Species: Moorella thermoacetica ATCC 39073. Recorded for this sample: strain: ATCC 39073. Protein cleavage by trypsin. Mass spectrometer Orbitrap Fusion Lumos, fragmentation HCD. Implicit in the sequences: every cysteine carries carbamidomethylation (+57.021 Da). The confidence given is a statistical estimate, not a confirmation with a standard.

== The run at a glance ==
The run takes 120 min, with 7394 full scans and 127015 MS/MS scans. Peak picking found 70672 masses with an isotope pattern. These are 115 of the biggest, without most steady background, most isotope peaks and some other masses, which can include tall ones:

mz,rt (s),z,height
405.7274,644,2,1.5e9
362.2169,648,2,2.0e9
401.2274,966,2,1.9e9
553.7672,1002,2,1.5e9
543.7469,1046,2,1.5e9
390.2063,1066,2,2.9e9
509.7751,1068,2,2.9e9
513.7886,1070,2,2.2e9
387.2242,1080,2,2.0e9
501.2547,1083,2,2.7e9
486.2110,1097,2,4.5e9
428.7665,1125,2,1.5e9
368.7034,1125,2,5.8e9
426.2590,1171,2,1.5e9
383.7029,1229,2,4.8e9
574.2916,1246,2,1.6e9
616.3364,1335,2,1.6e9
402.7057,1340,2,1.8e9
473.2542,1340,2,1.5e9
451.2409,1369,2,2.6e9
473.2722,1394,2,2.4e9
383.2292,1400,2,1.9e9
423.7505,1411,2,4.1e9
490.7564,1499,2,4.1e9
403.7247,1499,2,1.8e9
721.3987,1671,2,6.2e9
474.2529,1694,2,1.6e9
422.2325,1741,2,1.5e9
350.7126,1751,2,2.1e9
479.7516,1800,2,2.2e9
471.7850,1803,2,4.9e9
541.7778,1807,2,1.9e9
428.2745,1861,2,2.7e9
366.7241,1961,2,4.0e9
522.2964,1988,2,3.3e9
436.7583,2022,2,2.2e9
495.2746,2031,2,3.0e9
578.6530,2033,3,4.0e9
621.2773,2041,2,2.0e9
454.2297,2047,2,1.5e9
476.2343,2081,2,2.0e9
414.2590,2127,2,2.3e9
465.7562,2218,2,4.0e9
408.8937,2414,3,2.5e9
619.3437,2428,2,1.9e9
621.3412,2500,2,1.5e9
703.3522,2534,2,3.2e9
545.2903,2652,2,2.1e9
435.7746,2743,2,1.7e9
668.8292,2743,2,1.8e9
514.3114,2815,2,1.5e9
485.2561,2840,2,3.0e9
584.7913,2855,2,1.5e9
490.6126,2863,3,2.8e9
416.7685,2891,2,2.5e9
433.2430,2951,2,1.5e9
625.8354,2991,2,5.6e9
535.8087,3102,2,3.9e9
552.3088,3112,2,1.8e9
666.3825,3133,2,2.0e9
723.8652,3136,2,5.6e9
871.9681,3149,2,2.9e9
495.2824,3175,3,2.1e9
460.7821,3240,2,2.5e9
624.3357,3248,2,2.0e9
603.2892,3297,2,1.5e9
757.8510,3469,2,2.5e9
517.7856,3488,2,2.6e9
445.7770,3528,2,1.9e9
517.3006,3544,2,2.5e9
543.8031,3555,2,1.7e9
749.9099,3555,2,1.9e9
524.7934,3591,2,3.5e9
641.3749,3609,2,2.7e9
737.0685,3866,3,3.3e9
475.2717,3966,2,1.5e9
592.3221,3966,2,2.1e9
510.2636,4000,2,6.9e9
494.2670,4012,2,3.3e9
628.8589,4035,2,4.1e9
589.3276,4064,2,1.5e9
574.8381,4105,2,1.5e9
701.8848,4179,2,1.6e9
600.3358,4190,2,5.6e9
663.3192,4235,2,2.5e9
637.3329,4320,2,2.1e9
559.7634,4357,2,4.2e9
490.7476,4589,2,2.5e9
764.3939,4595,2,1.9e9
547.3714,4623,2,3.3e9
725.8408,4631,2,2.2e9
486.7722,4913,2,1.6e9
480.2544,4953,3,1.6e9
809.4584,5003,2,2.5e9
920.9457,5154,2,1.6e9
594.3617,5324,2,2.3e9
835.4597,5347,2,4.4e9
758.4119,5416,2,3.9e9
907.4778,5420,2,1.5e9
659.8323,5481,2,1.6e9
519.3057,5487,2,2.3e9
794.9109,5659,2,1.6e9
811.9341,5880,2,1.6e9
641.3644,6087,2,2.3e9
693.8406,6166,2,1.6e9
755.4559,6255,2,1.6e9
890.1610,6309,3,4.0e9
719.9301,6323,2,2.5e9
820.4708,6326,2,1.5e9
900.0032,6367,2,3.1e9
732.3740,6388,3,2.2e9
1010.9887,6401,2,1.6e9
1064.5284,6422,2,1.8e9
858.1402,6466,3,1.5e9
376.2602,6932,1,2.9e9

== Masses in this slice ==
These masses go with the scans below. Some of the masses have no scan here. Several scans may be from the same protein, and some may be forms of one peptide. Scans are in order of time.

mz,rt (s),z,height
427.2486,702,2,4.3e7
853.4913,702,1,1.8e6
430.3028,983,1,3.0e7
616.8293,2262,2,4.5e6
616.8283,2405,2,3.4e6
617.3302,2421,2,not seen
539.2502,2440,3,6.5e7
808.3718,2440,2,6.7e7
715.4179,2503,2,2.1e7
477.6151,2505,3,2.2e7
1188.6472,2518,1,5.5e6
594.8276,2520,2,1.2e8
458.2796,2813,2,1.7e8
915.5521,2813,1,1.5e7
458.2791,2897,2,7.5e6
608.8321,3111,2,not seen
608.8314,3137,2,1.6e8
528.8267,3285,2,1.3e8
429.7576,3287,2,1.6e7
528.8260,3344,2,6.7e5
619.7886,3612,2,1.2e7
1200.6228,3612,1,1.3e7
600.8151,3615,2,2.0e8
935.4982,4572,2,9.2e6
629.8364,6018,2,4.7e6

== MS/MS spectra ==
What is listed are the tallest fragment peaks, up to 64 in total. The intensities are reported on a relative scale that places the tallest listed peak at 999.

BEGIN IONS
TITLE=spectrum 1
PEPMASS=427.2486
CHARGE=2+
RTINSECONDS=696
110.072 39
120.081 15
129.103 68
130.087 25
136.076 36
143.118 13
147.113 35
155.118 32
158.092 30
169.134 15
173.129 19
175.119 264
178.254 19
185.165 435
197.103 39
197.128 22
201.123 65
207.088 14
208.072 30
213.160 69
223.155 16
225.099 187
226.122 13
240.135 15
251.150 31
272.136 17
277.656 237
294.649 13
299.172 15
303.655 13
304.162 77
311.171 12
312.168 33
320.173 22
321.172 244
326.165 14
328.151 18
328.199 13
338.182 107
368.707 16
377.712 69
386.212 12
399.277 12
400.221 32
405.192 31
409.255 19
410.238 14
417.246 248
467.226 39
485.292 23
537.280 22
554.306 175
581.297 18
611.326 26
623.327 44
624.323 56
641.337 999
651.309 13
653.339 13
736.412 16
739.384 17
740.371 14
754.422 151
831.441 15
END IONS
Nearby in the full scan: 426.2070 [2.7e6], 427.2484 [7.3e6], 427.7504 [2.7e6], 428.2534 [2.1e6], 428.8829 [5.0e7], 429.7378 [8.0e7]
Peak labels: 175.119 y1, 304.162 y2, 417.246 y3, 554.306 y4, 277.656 y4 2+, 641.337 y5, 321.172 y5 2+, 754.422 y6, 377.712 y6 2+, 213.160 b2, 158.092 y1-NH3, 400.221 y3-NH3, 537.280 y4-NH3, 623.327 y5-H2O, 312.168 y5-H2O 2+, 736.412 y6-H2O, 368.707 y6-H2O 2+, 185.165 a2, 173.129 int(IS-CO), 197.103 int(SH-CO), 201.123 int(IS), 207.088 int(SH-H2O), 223.155 int(HL-CO), 225.099 int(SH), 251.150 int(HL), 320.173 int(ISH-H2O), 338.182 int(ISH), 467.226 int(SHLE), 110.072 immonium H
Sequence: VISHLER (99%)
Protein: 3-deoxy-D-arabinoheptulosonate-7-phosphate synthase (Moth_1335, Q2RIU1)

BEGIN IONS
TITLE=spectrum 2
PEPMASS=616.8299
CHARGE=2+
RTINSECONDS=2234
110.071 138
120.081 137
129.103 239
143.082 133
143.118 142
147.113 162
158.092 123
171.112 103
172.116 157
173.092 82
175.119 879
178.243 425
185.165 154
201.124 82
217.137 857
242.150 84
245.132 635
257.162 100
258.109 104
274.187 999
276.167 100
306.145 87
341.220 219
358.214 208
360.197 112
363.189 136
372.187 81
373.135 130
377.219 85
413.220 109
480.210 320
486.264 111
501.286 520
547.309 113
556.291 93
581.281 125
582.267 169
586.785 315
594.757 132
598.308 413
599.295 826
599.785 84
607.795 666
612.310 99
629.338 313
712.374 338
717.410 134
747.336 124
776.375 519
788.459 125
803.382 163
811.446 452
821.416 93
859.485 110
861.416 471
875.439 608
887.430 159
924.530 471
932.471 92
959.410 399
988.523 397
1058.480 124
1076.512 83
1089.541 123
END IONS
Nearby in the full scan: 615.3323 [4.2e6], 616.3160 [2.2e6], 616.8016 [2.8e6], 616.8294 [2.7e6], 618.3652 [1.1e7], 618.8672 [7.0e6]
Peak labels: 175.119 y1, 276.167 y2, 501.286 y5, 629.338 y6, 776.375 y7, 875.439 y8, 988.523 y9, 245.132 b2, 358.214 b3, 158.092 y1-NH3, 612.310 y6-NH3, 712.374 y7-CH4SO, 811.446 y8-CH4SO, 924.530 y9-CH4SO, 217.137 a2, 360.197 int(IVM(+15.99))
Sequence: MIIVM(+15.99)QPGATR (99%)
Protein: 3-deoxy-D-arabinoheptulosonate-7-phosphate synthase (Moth_1335, Q2RIU1)

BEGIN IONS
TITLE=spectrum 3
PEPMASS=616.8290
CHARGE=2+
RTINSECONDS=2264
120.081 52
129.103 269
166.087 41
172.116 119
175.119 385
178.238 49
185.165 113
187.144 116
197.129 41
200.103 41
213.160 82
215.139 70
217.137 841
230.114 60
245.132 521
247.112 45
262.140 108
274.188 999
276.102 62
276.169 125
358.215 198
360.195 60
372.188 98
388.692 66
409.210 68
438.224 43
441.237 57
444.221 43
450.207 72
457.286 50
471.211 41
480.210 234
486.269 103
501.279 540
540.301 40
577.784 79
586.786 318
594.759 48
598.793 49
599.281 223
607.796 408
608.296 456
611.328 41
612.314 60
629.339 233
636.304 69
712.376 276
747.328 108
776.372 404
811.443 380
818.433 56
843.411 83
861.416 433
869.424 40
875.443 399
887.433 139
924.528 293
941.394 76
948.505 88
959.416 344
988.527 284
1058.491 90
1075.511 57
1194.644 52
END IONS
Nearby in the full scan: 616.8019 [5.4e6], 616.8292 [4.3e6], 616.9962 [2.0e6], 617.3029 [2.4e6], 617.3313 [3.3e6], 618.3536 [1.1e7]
Same precursor as scan 2 and at about the same time. The peaks in common include that scan's b3, y1, y2, y5, y6, y7, y8 and y9.
Peak labels: 175.119 y1, 276.169 y2, 501.279 y5, 629.339 y6, 776.372 y7, 388.692 y7 2+, 875.443 y8, 438.224 y8 2+, 988.527 y9, 245.132 b2, 358.215 b3, 457.286 b4, 611.328 y6-H2O, 612.314 y6-NH3, 712.376 y7-CH4SO, 811.443 y8-CH4SO, 924.528 y9-CH4SO, 869.424 b8-NH3, 217.137 a2, 230.114 int(GAT), 360.195 int(IVM(+15.99))
Sequence: MIIVM(+15.99)QPGATR (99%)
Protein: 3-deoxy-D-arabinoheptulosonate-7-phosphate synthase (Moth_1335, Q2RIU1)

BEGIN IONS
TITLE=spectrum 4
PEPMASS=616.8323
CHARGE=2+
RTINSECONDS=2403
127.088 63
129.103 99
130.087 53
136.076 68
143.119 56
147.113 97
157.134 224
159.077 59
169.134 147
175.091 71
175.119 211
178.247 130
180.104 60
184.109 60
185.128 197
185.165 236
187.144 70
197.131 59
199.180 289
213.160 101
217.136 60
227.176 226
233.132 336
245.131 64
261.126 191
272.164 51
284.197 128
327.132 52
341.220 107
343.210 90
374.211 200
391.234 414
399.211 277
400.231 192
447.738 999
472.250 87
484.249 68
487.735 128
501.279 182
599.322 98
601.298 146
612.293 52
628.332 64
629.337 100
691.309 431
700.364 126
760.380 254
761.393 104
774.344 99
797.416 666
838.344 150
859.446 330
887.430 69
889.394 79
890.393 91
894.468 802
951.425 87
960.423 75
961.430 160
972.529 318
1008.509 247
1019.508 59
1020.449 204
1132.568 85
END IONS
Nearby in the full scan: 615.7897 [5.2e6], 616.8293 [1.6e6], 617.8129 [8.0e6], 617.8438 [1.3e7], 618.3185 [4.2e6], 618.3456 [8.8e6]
Same precursor as scan 2, but 3 min later. A modification may sit on another residue here, which would move the fragments between the two sites. The peaks in common include scan 2's y1, y5 and y6.
Peak labels: 175.119 y1, 501.279 y5, 629.337 y6, 760.380 y7, 859.446 y8, 972.529 y9, 261.126 b2, 374.211 b3, 484.249 y5-NH3, 197.131 b2-CH4SO, 233.132 a2
Sequence: M(+15.99)IIVMQPGATR (90%)
Protein: 3-deoxy-D-arabinoheptulosonate-7-phosphate synthase (Moth_1335, Q2RIU1)
Likely interfering peptide: AIVIM(+15.99)PDNMSK/2 at m/z 617.81, with 147.113 y1, 185.128 b2, 284.197 b3, 691.309 y6, 838.344 y7, 951.425 y8

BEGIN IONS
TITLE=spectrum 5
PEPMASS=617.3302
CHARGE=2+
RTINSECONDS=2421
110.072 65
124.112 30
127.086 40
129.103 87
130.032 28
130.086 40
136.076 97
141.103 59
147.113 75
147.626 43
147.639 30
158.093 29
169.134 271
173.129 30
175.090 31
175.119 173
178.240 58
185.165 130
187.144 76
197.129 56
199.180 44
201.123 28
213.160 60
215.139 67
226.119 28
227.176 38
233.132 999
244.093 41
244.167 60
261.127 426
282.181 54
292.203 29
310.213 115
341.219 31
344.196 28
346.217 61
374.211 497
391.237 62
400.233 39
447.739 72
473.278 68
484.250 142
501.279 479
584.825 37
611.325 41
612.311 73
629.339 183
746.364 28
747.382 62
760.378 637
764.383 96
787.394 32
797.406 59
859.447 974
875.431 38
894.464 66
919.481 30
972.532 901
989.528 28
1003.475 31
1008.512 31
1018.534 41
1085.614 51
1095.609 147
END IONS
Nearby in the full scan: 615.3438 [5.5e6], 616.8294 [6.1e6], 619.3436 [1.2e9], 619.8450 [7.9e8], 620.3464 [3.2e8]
Peak labels: 175.119 y1, 501.279 y5, 629.339 y6, 760.378 y7, 859.447 y8, 972.532 y9, 1085.614 y10, 261.127 b2, 374.211 b3, 473.278 b4, 158.093 y1-NH3, 484.250 y5-NH3, 611.325 y6-H2O, 612.311 y6-NH3, 197.129 b2-CH4SO, 310.213 b3-CH4SO, 233.132 a2, 346.217 a3, 185.165 int(IV-CO), 199.180 int(II-CO), 213.160 int(IV), 226.119 int(QP), 227.176 int(II)
Sequence: M(+15.99)IIVMQPGATR via the M+1 peak (99%)
Protein: 3-deoxy-D-arabinoheptulosonate-7-phosphate synthase (Moth_1335, Q2RIU1)

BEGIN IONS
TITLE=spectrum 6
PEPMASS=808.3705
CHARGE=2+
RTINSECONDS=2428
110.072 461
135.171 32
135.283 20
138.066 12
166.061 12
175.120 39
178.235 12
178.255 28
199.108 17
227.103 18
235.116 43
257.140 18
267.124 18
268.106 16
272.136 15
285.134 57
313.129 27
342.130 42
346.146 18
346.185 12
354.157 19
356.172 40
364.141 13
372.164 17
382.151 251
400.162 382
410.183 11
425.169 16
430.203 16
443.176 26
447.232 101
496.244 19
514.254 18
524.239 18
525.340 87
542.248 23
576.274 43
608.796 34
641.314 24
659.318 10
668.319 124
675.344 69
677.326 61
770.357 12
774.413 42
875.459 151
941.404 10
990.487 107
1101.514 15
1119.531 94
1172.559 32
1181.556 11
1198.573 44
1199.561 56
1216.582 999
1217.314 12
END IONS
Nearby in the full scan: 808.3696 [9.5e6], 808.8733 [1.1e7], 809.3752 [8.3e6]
Peak labels: 175.120 y1, 346.185 y3, 447.232 y4, 576.274 y5, 675.344 y6, 774.413 y7, 875.459 y8, 990.487 y9, 1119.531 y10, 1216.582 y11, 608.796 y11 2+, 677.326 y12 2+, 400.162 b3, 941.404 b8, 272.136 y2-NH3, 430.203 y4-NH3, 1101.514 y10-H2O, 1198.573 y11-H2O, 1199.561 y11-NH3, 668.319 y12-H2O 2+, 382.151 b3-H2O, 372.164 a3, 199.108 int(PE-CO), 227.103 int(PE), 257.140 int(FH-CO), 285.134 int(FH), 342.130 int(PED), 443.176 int(PEDT), 542.248 int(PEDTV), 641.314 int(PEDTVV), 110.072 immonium H
Sequence: DFHPEDTVVETGNR (99%)
Protein: 3-deoxy-D-arabinoheptulosonate-7-phosphate synthase (Moth_1335, Q2RIU1)

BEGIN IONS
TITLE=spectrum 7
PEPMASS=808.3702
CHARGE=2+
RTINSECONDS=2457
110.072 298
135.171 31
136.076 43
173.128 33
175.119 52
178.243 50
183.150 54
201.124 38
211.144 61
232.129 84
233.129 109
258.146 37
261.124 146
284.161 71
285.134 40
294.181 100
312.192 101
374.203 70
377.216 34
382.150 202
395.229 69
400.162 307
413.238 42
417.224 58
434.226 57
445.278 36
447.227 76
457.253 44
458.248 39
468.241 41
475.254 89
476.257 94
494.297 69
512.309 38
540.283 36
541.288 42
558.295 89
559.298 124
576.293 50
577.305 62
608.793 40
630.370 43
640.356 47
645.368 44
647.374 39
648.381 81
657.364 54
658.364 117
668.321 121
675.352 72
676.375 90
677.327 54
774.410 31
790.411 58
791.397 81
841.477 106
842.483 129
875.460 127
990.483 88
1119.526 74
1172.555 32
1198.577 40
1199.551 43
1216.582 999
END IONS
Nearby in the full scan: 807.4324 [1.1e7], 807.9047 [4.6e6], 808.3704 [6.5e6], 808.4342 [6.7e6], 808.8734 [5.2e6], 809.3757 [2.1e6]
Same precursor as scan 6 and at about the same time. The peaks in common include that scan's y4, y7, y8, y9, y10, y11, y11 2+ and y12 2+.
Peak labels: 175.119 y1, 447.227 y4, 774.410 y7, 875.460 y8, 990.483 y9, 1119.526 y10, 1216.582 y11, 608.793 y11 2+, 677.327 y12 2+, 400.162 b3, 1198.577 y11-H2O, 1199.551 y11-NH3, 668.321 y12-H2O 2+, 382.150 b3-H2O, 173.128 int(TV-CO), 201.124 int(TV), 285.134 int(FH), 110.072 immonium H
Sequence: DFHPEDTVVETGNR (99%)
Protein: 3-deoxy-D-arabinoheptulosonate-7-phosphate synthase (Moth_1335, Q2RIU1)

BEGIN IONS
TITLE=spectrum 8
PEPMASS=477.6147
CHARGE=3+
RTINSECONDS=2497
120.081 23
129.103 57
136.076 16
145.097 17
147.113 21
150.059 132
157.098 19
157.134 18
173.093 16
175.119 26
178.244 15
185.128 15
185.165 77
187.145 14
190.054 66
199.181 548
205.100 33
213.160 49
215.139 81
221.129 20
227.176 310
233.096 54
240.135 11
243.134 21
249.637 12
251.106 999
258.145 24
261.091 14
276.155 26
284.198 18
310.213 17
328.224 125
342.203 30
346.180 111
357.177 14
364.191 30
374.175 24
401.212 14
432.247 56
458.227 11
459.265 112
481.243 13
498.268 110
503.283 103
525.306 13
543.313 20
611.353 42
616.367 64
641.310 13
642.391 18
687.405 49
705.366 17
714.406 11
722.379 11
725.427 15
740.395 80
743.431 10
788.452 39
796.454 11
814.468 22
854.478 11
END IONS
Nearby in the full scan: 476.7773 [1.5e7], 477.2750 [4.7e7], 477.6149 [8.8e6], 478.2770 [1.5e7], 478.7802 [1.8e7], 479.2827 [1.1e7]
Peak labels: 147.113 y1, 276.155 y2, 432.247 y4, 503.283 y5, 616.367 y6, 687.405 y7, 788.452 y8, 543.313 b5, 743.431 b7, 814.468 b8, 129.103 y1-H2O, 258.145 y2-H2O, 525.306 b5-H2O, 725.427 b7-H2O, 796.454 b8-H2O
Sequence: LKAETVTALAGVEK via the M+1 peak (90%)
Protein: 3-deoxy-D-arabinoheptulosonate-7-phosphate synthase (Moth_1335, Q2RIU1)

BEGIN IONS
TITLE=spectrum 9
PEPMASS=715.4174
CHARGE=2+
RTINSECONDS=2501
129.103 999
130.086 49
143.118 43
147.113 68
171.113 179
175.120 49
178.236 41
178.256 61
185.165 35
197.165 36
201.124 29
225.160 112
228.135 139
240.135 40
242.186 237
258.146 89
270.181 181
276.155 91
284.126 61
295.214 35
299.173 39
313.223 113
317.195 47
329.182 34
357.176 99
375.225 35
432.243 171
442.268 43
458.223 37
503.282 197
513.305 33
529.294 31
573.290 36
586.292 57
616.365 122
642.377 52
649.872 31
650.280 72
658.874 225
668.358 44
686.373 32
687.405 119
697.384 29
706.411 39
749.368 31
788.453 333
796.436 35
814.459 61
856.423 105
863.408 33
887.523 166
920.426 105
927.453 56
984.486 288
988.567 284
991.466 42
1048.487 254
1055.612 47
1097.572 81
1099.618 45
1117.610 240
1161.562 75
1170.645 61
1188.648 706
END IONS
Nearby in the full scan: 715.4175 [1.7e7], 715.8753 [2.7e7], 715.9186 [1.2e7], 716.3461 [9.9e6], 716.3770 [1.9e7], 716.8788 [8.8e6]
Peak labels: 147.113 y1, 276.155 y2, 375.225 y3, 432.243 y4, 503.282 y5, 616.365 y6, 687.405 y7, 788.453 y8, 887.523 y9, 988.567 y10, 1117.610 y11, 1188.648 y12, 658.874 y13 2+, 242.186 b2, 313.223 b3, 442.268 b4, 642.377 b6, 814.459 b8, 1055.612 b11, 129.103 y1-H2O, 130.086 y1-NH3, 258.146 y2-H2O, 1170.645 y12-H2O, 649.872 y13-H2O 2+, 225.160 b2-NH3, 295.214 b3-H2O, 706.411 precursor-H2O 2+, 201.124 int(TV), 228.135 int(AGV), 329.182 int(KAE), 357.176 int(AGVE)
Sequence: LKAETVTALAGVEK (99%)
Protein: 3-deoxy-D-arabinoheptulosonate-7-phosphate synthase (Moth_1335, Q2RIU1)
Likely interfering peptide: VAVIGAGNVAM(+15.99)DAAR/2 at m/z 715.88, with 171.113 b2, 175.120 y1, 270.181 b3, 317.195 y3, 863.408 y8, 920.426 y9, 991.466 y10, 1048.487 y11, 1161.562 y12

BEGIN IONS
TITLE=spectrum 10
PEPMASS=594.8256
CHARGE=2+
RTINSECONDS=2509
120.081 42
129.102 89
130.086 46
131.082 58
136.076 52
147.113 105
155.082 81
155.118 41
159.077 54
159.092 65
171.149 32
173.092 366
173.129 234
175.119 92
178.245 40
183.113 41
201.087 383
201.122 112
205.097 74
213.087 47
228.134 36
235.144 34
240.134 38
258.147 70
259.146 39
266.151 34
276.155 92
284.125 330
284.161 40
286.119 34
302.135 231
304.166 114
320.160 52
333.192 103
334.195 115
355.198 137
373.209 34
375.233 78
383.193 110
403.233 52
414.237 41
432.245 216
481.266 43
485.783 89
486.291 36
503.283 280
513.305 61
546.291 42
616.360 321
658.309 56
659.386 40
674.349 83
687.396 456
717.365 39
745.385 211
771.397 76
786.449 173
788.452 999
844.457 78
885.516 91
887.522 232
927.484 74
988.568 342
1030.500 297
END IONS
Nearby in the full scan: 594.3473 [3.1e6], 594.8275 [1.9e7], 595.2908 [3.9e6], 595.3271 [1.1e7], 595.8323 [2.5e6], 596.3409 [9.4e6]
Compared with scan 9, the neutral mass is about 241.18 Da lighter. Shared peaks include that scan's y1, y2, y4, y5, y8, y9 and y10. Shifted by that mass: scan 9's b4 to 201.087 (b2 here).
Peak labels: 147.113 y1, 276.155 y2, 432.245 y4, 503.283 y5, 788.452 y8, 887.522 y9, 988.568 y10, 201.087 b2, 302.135 b3, 129.102 y1-H2O, 130.086 y1-NH3, 258.147 y2-H2O, 414.237 y4-H2O, 485.783 y10-H2O 2+, 284.125 b3-H2O, 383.193 b4-H2O, 173.092 a2, 173.129 int(TV-CO), 183.113 int(TV-H2O), 201.122 int(TV), 228.134 int(AGV), 373.209 int(TVTA)
Sequence: AETVTALAGVEK (99%)
Protein: 3-deoxy-D-arabinoheptulosonate-7-phosphate synthase (Moth_1335, Q2RIU1)
Likely interfering peptide: FGVVVAGGQGAVK/2 at m/z 594.84, with 205.097 b2, 304.166 b3, 403.233 b4, 786.449 y9, 885.516 y10

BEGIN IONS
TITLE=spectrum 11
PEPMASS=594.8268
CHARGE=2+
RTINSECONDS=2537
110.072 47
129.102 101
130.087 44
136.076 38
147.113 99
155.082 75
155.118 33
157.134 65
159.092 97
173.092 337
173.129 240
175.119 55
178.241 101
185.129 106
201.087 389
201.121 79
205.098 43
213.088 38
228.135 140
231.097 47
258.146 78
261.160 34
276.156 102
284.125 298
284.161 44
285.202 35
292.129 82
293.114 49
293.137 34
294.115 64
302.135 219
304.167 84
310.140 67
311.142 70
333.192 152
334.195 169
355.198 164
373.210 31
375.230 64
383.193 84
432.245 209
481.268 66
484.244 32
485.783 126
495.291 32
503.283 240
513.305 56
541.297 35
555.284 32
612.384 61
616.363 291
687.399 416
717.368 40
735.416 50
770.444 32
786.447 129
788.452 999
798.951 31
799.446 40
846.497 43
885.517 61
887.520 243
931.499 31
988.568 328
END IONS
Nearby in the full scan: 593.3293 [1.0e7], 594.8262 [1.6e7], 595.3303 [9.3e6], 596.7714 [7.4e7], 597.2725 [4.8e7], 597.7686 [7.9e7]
Same precursor as scan 10 and at about the same time. Shared peaks include that scan's b3, y1, y2, y4, y5, y8, y9 and y10.
Peak labels: 147.113 y1, 276.156 y2, 432.245 y4, 503.283 y5, 616.363 y6, 687.399 y7, 788.452 y8, 887.520 y9, 988.568 y10, 201.087 b2, 302.135 b3, 129.102 y1-H2O, 130.087 y1-NH3, 258.146 y2-H2O, 770.444 y8-H2O, 485.783 y10-H2O 2+, 284.125 b3-H2O, 383.193 b4-H2O, 484.244 b5-H2O, 555.284 b6-H2O, 173.092 a2, 157.134 int(AL-CO), 185.129 int(AL), 213.088 int(ET-H2O), 228.135 int(AGV), 231.097 int(ET), 373.210 int(TVTA)
Sequence: AETVTALAGVEK (99%)
Protein: 3-deoxy-D-arabinoheptulosonate-7-phosphate synthase (Moth_1335, Q2RIU1)

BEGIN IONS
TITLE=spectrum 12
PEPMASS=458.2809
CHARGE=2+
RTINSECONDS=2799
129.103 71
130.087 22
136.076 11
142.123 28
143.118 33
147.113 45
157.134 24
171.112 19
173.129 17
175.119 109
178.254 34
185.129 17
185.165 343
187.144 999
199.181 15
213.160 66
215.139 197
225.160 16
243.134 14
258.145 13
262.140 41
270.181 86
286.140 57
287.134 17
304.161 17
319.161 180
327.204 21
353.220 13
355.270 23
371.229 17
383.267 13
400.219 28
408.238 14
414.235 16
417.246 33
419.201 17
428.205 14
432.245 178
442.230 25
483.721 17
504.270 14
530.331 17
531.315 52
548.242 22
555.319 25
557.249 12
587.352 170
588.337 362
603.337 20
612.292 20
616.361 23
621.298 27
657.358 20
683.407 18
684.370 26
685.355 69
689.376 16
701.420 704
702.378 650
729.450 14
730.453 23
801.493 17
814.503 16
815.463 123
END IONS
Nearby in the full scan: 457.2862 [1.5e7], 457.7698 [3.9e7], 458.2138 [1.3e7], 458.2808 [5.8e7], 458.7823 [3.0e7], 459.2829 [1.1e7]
Peak labels: 147.113 y1, 262.140 y2, 319.161 y3, 432.245 y4, 531.315 y5, 588.337 y6, 701.420 y7, 814.503 y8, 215.139 b2, 129.103 y1-H2O, 130.087 y1-NH3, 414.235 y4-H2O, 683.407 y7-H2O, 187.144 a2, 143.118 int(IG-CO), 171.112 int(IG), 185.165 int(VI-CO), 213.160 int(VI), 270.181 int(IGV), 286.140 int(IGD), 327.204 int(GVIG), 383.267 int(IIGV)
Sequence: TIIGVIGDK (99%)
Protein: 3-deoxy-D-arabinoheptulosonate-7-phosphate synthase (Moth_1335, Q2RIU1)

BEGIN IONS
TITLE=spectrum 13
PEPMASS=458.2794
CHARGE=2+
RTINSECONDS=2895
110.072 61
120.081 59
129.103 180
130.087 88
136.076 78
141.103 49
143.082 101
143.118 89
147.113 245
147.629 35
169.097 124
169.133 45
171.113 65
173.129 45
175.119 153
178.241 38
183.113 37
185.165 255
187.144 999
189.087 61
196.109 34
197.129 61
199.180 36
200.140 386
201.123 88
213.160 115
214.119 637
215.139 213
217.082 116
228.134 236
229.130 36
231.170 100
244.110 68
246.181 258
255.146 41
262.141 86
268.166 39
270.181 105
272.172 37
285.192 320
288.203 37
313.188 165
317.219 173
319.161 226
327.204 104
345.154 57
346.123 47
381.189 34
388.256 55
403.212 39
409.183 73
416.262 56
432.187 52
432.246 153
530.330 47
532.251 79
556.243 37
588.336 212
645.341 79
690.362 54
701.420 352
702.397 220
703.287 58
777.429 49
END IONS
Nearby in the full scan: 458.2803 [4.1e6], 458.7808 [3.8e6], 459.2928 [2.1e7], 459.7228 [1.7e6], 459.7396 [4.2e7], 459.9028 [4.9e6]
The same precursor as scan 12, but 2 min later. The peaks in common include scan 12's b2, y1, y2, y3, y4, y6 and y7.
Peak labels: 147.113 y1, 262.141 y2, 319.161 y3, 432.246 y4, 588.336 y6, 701.420 y7, 215.139 b2, 129.103 y1-H2O, 130.087 y1-NH3, 197.129 b2-H2O, 187.144 a2, 270.181 int(IGV), 327.204 int(GVIG)
Sequence: TIIGVIGDK (99%)
Protein: 3-deoxy-D-arabinoheptulosonate-7-phosphate synthase (Moth_1335, Q2RIU1)

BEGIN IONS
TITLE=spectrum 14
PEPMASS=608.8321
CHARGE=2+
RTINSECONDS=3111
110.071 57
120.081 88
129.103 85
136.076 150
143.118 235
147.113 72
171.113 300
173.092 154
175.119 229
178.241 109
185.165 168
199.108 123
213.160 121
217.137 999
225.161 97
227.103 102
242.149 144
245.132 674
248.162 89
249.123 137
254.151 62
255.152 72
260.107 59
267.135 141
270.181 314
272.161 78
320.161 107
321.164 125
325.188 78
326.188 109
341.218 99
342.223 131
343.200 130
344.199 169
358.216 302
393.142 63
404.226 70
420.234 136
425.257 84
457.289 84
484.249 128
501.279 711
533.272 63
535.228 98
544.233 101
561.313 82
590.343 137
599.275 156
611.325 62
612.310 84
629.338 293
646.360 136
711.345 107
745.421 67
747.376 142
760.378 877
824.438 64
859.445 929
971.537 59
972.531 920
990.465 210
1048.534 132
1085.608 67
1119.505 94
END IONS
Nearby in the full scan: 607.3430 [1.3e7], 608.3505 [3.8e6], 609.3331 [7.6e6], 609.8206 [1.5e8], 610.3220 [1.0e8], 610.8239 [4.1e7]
Relative to scan 3, this peptide measures about 15.99 Da lighter. The peaks in common include that scan's b2, b3, b4, y1, y5 and y6. Shifted by that mass: that scan's y7 to 760.378, y8 to 859.445, y9 to 972.531.
Peak labels: 175.119 y1, 404.226 y4, 501.279 y5, 629.338 y6, 760.378 y7, 859.445 y8, 972.531 y9, 1085.608 y10, 245.132 b2, 358.216 b3, 457.289 b4, 484.249 y5-NH3, 611.325 y6-H2O, 612.310 y6-NH3, 217.137 a2, 173.092 int(AT), 185.165 int(IV-CO), 213.160 int(IV), 260.107 int(MQ), 344.199 int(IVM)
Sequence: MIIVMQPGATR (99%)
Protein: 3-deoxy-D-arabinoheptulosonate-7-phosphate synthase (Moth_1335, Q2RIU1)

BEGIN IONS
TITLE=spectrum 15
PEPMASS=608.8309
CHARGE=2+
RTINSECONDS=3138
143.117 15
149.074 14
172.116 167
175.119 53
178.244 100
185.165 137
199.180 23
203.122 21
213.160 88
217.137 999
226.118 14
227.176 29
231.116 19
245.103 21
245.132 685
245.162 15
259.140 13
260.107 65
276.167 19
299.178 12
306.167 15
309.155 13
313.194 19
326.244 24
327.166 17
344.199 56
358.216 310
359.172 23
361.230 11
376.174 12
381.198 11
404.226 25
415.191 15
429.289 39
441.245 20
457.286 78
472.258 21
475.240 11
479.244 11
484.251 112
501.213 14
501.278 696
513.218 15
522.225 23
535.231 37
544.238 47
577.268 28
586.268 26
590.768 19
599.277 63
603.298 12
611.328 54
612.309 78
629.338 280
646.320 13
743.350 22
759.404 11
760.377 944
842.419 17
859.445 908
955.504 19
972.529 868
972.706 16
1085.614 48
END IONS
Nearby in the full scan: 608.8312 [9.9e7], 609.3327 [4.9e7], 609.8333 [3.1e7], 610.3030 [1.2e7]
The same precursor as scan 14 and at about the same time. Shared peaks include that scan's y1, y4, y5, y6, y7, y8, y9 and y10.
Peak labels: 175.119 y1, 276.167 y2, 404.226 y4, 501.278 y5, 629.338 y6, 760.377 y7, 859.445 y8, 972.529 y9, 1085.614 y10, 245.132 b2, 358.216 b3, 457.286 b4, 259.140 y2-NH3, 484.251 y5-NH3, 611.328 y6-H2O, 612.309 y6-NH3, 306.167 y6-H2O 2+, 743.350 y7-NH3, 842.419 y8-NH3, 955.504 y9-NH3, 217.137 a2, 429.289 a4, 185.165 int(IV-CO), 199.180 int(II-CO), 203.122 int(VM-CO), 213.160 int(IV), 226.118 int(QP), 227.176 int(II), 231.116 int(VM), 260.107 int(MQ), 326.244 int(IIV), 327.166 int(PGAT), 344.199 int(IVM), 359.172 int(VMQ), 472.258 int(IVMQ)
Sequence: MIIVMQPGATR (99%)
Protein: 3-deoxy-D-arabinoheptulosonate-7-phosphate synthase (Moth_1335, Q2RIU1)

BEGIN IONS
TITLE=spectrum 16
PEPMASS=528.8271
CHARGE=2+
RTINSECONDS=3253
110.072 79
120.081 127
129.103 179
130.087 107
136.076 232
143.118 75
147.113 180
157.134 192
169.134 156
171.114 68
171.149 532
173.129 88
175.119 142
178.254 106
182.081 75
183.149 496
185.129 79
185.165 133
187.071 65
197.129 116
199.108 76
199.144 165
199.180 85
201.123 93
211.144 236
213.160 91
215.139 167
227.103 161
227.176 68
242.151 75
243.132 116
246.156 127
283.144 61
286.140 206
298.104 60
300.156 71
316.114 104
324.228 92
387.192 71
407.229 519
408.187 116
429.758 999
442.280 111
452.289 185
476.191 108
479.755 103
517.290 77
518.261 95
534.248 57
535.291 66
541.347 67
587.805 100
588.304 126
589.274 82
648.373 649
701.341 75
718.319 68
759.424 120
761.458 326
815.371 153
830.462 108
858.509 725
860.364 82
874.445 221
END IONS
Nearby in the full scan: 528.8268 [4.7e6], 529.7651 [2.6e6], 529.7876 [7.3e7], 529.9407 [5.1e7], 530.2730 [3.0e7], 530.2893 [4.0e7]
Peak labels: 147.113 y1, 407.229 y3, 535.291 y4, 648.373 y5, 761.458 y6, 858.509 y7, 429.758 y7 2+, 199.144 b2, 129.103 y1-H2O, 130.087 y1-NH3, 518.261 y4-NH3, 171.149 a2, 169.134 int(VP-CO), 183.149 int(PI-CO), 197.129 int(VP), 199.180 int(IL-CO), 211.144 int(PI), 227.176 int(IL), 242.151 int(LQ), 324.228 int(PIL), 452.289 int(PILQ), 136.076 immonium Y
Sequence: VVPILQPYK (99%)
Protein: 3-deoxy-D-arabinoheptulosonate-7-phosphate synthase (Moth_1335, Q2RIU1)
Likely interfering peptide: AIDSMVPIGR/2 at m/z 529.79, with 175.119 y1, 185.129 b2, 300.156 b3, 442.280 y4, 541.347 y5, 759.424 y7, 874.445 y8

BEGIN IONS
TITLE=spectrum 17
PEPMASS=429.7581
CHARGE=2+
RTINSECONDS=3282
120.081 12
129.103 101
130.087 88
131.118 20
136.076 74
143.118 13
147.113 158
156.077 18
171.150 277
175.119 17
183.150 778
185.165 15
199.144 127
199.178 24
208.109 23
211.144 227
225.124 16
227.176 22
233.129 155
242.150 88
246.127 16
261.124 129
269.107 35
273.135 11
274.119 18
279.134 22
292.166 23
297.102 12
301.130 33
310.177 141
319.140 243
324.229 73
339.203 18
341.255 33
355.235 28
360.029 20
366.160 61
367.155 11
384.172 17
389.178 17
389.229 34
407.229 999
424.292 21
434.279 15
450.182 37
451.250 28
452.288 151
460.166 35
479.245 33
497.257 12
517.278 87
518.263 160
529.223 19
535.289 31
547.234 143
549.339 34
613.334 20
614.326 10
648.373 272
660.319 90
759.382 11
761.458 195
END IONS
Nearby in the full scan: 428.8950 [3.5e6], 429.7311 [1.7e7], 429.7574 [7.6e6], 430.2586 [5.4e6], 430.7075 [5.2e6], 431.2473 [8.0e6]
Against scan 16, the neutral mass is about 198.14 Da lighter. The two peak together, so the shorter may have broken off the longer in the ion source. Shared peaks include that scan's y1, y3, y4, y5 and y6.
Peak labels: 147.113 y1, 310.177 y2, 407.229 y3, 535.289 y4, 648.373 y5, 761.458 y6, 211.144 b2, 324.229 b3, 452.288 b4, 549.339 b5, 129.103 y1-H2O, 130.087 y1-NH3, 292.166 y2-H2O, 517.278 y4-H2O, 518.263 y4-NH3, 434.279 b4-H2O, 183.150 a2, 424.292 a4, 227.176 int(IL), 233.129 int(PY-CO), 242.150 int(LQ), 261.124 int(PY), 339.203 int(LQP), 355.235 int(ILQ), 136.076 immonium Y
Sequence: PILQPYK (99%)
Protein: 3-deoxy-D-arabinoheptulosonate-7-phosphate synthase (Moth_1335, Q2RIU1)

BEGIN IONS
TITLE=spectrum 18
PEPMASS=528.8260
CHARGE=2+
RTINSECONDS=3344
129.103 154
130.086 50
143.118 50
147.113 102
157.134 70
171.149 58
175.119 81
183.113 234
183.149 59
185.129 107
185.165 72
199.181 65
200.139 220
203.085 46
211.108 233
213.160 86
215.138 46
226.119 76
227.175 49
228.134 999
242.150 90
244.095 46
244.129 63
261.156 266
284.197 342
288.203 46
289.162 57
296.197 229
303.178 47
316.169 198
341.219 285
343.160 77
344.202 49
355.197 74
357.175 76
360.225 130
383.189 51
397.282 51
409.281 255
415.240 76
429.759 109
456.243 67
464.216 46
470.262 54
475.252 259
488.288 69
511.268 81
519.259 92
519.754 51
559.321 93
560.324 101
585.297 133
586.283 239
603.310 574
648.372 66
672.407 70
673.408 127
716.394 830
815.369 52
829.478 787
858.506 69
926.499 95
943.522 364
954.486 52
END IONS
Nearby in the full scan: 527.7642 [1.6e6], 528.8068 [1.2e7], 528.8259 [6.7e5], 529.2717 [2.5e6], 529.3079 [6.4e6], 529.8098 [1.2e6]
Same precursor as scan 16, but 2 min later. The peaks in common include scan 16's y1, y5, y7 and y7 2+.
Peak labels: 147.113 y1, 648.372 y5, 858.506 y7, 429.759 y7 2+, 296.197 b3, 409.281 b4, 129.103 y1-H2O, 130.086 y1-NH3, 171.149 a2
Sequence: VVPILQPYK (90%)
Protein: 3-deoxy-D-arabinoheptulosonate-7-phosphate synthase (Moth_1335, Q2RIU1)
Likely interfering peptide: LNLLQDVNK/2 at m/z 528.81, with 228.134 b2, 261.156 y2, 341.219 b3, 360.225 y3, 475.252 y4, 603.310 y5, 716.394 y6, 829.478 y7, 943.522 y8

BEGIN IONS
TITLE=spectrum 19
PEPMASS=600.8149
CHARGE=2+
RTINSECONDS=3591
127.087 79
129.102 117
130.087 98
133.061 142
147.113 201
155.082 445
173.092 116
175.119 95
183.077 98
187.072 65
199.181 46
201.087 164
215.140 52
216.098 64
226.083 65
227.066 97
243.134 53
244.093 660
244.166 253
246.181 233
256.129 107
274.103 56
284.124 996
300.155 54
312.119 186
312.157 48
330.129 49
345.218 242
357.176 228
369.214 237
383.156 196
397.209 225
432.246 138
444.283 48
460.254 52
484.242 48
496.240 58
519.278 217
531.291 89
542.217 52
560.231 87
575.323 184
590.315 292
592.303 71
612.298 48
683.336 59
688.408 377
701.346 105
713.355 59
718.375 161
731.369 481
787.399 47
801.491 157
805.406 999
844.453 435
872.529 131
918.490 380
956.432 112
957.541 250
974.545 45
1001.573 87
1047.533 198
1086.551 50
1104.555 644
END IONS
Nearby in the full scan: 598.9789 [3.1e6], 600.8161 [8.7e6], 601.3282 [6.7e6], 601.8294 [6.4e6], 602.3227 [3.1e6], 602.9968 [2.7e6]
Peak labels: 175.119 y1, 345.218 y3, 460.254 y4, 531.291 y5, 731.369 y7, 844.453 y8, 957.541 y9, 244.093 b2, 357.176 b3, 713.355 y7-H2O, 226.083 b2-H2O, 227.066 b2-NH3, 216.098 a2, 592.303 precursor-NH3 2+
Sequence: DQLLEAADAVR (99%)
Protein: 3-deoxy-D-arabinoheptulosonate-7-phosphate synthase (Moth_1335, Q2RIU1)
Likely interfering peptide: EAEAILMVTPK/2 at m/z 601.33, with 147.113 y1, 201.087 b2, 244.166 y2, 330.129 b3, 444.283 y4, 575.323 y5, 688.408 y6, 801.491 y7, 872.529 y8, 1001.573 y9

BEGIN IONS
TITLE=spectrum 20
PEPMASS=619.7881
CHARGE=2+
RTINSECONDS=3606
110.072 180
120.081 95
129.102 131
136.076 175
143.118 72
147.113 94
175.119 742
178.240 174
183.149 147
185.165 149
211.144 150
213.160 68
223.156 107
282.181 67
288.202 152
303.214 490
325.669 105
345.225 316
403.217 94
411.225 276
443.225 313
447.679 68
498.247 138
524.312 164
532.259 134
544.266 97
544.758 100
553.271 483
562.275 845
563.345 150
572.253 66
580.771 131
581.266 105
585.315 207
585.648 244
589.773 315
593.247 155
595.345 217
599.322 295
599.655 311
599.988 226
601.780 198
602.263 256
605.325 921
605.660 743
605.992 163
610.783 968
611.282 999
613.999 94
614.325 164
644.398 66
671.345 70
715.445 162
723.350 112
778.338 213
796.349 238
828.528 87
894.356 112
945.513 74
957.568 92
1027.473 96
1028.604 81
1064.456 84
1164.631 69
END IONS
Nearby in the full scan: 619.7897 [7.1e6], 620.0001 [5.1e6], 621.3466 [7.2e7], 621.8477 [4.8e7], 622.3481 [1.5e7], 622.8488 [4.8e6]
Peak labels: nothing assigned
Sequence: no reliable match

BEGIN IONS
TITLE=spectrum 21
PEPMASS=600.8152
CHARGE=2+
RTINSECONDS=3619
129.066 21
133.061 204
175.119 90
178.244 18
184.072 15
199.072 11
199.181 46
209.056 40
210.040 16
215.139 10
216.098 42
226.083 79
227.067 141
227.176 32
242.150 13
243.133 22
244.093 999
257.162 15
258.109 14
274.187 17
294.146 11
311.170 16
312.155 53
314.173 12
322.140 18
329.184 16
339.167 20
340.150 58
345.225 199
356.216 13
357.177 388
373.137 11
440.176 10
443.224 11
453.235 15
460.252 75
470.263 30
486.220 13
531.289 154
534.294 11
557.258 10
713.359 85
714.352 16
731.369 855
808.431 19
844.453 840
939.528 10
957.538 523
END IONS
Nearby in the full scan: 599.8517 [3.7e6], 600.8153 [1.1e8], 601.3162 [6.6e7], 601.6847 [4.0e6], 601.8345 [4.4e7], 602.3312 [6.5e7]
The same precursor as scan 19 and at about the same time. Recurring here: scan 19's b3, y1, y3, y4, y5, y7, y8 and y9.
Peak labels: 175.119 y1, 274.187 y2, 345.225 y3, 460.252 y4, 531.289 y5, 731.369 y7, 844.453 y8, 957.538 y9, 244.093 b2, 357.177 b3, 470.263 b4, 257.162 y2-NH3, 443.224 y4-NH3, 713.359 y7-H2O, 939.528 y9-H2O, 534.294 y10-H2O 2+, 226.083 b2-H2O, 227.067 b2-NH3, 339.167 b3-H2O, 340.150 b3-NH3, 453.235 b4-NH3, 216.098 a2, 329.184 a3, 199.181 int(LL-CO), 215.139 int(LE-CO), 227.176 int(LL), 242.150 int(QL), 243.133 int(LE), 258.109 int(AAD), 314.173 int(LEA), 356.216 int(LLE)
Sequence: DQLLEAADAVR (99%)
Protein: 3-deoxy-D-arabinoheptulosonate-7-phosphate synthase (Moth_1335, Q2RIU1)

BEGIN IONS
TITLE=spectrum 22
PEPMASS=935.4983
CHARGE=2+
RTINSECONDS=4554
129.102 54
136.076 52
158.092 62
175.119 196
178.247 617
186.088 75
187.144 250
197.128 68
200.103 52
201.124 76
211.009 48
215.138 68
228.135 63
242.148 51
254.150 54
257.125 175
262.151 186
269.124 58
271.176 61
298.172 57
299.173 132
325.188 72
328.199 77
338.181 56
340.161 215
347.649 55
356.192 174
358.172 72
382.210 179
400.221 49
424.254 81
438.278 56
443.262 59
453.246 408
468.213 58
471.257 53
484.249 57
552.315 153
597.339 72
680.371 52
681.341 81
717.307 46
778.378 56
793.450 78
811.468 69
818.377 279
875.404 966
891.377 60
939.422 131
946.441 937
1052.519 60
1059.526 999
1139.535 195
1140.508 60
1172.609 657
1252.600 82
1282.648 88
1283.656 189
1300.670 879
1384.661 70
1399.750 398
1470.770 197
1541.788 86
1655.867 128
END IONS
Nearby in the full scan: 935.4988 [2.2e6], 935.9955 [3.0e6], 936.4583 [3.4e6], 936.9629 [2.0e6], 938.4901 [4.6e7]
Peak labels: 175.119 y1, 262.151 y2, 818.377 y7, 875.404 y8, 946.441 y9, 1059.526 y10, 1172.609 y11, 1300.670 y12, 1399.750 y13, 1470.770 y14, 1655.867 y17, 215.138 b2, 400.221 b5, 471.257 b6, 811.468 b9, 158.092 y1-NH3, 1282.648 y12-H2O, 197.128 b2-H2O, 254.150 b3-H2O, 382.210 b5-H2O, 453.246 b6-H2O, 552.315 b7-H2O, 680.371 b8-H2O, 793.450 b9-H2O, 187.144 a2, 443.262 a6, 186.088 int(GGA), 200.103 int(GAA), 228.135 int(VQ), 242.148 int(QI), 257.125 int(GGAA), 299.173 int(AVQ)
Sequence: TIGGAAVQIIAGPCAVESR (99%)
Protein: 3-deoxy-D-arabinoheptulosonate-7-phosphate synthase (Moth_1335, Q2RIU1)

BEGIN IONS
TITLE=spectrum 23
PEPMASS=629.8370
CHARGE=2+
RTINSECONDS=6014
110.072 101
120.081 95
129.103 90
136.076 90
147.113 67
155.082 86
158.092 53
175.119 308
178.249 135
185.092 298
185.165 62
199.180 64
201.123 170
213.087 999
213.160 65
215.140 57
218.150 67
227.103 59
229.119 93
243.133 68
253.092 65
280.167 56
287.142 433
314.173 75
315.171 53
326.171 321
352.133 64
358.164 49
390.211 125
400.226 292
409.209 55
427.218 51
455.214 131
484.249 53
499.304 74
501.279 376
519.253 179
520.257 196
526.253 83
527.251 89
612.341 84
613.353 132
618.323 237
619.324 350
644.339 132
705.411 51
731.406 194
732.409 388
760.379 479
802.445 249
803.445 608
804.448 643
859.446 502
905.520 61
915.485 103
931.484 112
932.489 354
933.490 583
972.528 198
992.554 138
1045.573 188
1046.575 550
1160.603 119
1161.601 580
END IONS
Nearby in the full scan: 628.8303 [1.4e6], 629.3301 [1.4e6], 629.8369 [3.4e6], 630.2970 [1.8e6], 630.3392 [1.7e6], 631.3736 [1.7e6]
Against scan 14, this peptide measures about 42.01 Da heavier. The peaks in common include that scan's y1, y5, y7, y8 and y9. Moved by the same mass: that scan's b2 to 287.142, b3 to 400.226.
Peak labels: 175.119 y1, 501.279 y5, 315.171 y6 2+, 760.379 y7, 859.446 y8, 972.528 y9, 287.142 b2, 400.226 b3, 158.092 y1-NH3, 484.249 y5-NH3
Sequence: (+42.01)-MIIVMQPGATR (99%)
Protein: 3-deoxy-D-arabinoheptulosonate-7-phosphate synthase (Moth_1335, Q2RIU1)

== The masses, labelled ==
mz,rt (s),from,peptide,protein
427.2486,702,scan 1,VISHLER,3-deoxy-D-arabinoheptulosonate-7-phosphate synthase (Q2RIU1)
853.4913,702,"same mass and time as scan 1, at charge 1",VISHLER,3-deoxy-D-arabinoheptulosonate-7-phosphate synthase (Q2RIU1)
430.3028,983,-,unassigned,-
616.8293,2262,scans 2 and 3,MIIVM(+15.99)QPGATR,3-deoxy-D-arabinoheptulosonate-7-phosphate synthase (Q2RIU1)
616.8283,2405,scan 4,M(+15.99)IIVMQPGATR,3-deoxy-D-arabinoheptulosonate-7-phosphate synthase (Q2RIU1)
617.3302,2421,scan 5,M(+15.99)IIVMQPGATR via the M+1 peak,3-deoxy-D-arabinoheptulosonate-7-phosphate synthase (Q2RIU1)
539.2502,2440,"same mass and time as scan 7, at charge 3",DFHPEDTVVETGNR,3-deoxy-D-arabinoheptulosonate-7-phosphate synthase (Q2RIU1)
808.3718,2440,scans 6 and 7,DFHPEDTVVETGNR,3-deoxy-D-arabinoheptulosonate-7-phosphate synthase (Q2RIU1)
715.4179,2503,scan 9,LKAETVTALAGVEK,3-deoxy-D-arabinoheptulosonate-7-phosphate synthase (Q2RIU1)
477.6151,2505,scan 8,LKAETVTALAGVEK via the M+1 peak,3-deoxy-D-arabinoheptulosonate-7-phosphate synthase (Q2RIU1)
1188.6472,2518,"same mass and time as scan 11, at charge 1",AETVTALAGVEK,3-deoxy-D-arabinoheptulosonate-7-phosphate synthase (Q2RIU1)
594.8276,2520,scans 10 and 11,AETVTALAGVEK,3-deoxy-D-arabinoheptulosonate-7-phosphate synthase (Q2RIU1)
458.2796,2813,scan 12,TIIGVIGDK,3-deoxy-D-arabinoheptulosonate-7-phosphate synthase (Q2RIU1)
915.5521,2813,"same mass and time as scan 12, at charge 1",TIIGVIGDK,3-deoxy-D-arabinoheptulosonate-7-phosphate synthase (Q2RIU1)
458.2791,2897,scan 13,TIIGVIGDK,3-deoxy-D-arabinoheptulosonate-7-phosphate synthase (Q2RIU1)
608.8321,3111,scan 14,MIIVMQPGATR,3-deoxy-D-arabinoheptulosonate-7-phosphate synthase (Q2RIU1)
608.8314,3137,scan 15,MIIVMQPGATR,3-deoxy-D-arabinoheptulosonate-7-phosphate synthase (Q2RIU1)
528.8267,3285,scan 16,VVPILQPYK,3-deoxy-D-arabinoheptulosonate-7-phosphate synthase (Q2RIU1)
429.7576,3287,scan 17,PILQPYK,3-deoxy-D-arabinoheptulosonate-7-phosphate synthase (Q2RIU1)
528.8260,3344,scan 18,VVPILQPYK,3-deoxy-D-arabinoheptulosonate-7-phosphate synthase (Q2RIU1)
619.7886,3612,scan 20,unassigned,-
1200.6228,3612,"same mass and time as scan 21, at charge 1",DQLLEAADAVR,3-deoxy-D-arabinoheptulosonate-7-phosphate synthase (Q2RIU1)
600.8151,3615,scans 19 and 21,DQLLEAADAVR,3-deoxy-D-arabinoheptulosonate-7-phosphate synthase (Q2RIU1)
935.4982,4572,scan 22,TIGGAAVQIIAGPCAVESR,3-deoxy-D-arabinoheptulosonate-7-phosphate synthase (Q2RIU1)
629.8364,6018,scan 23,(+42.01)-MIIVMQPGATR,3-deoxy-D-arabinoheptulosonate-7-phosphate synthase (Q2RIU1)

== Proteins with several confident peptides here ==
- Scans 1, 2, 3, 4, 5, 6, 7, 8, 9, 10, 11, 12, 13, 14, 15, 16, 17, 18, 19, 21, 22 and 23: 10 peptides of 3-deoxy-D-arabinoheptulosonate-7-phosphate synthase (Moth_1335, Q2RIU1). These scans cover residues 1-11, 17-23, 37-45, 48-70 and 75-118 of its 342 residues.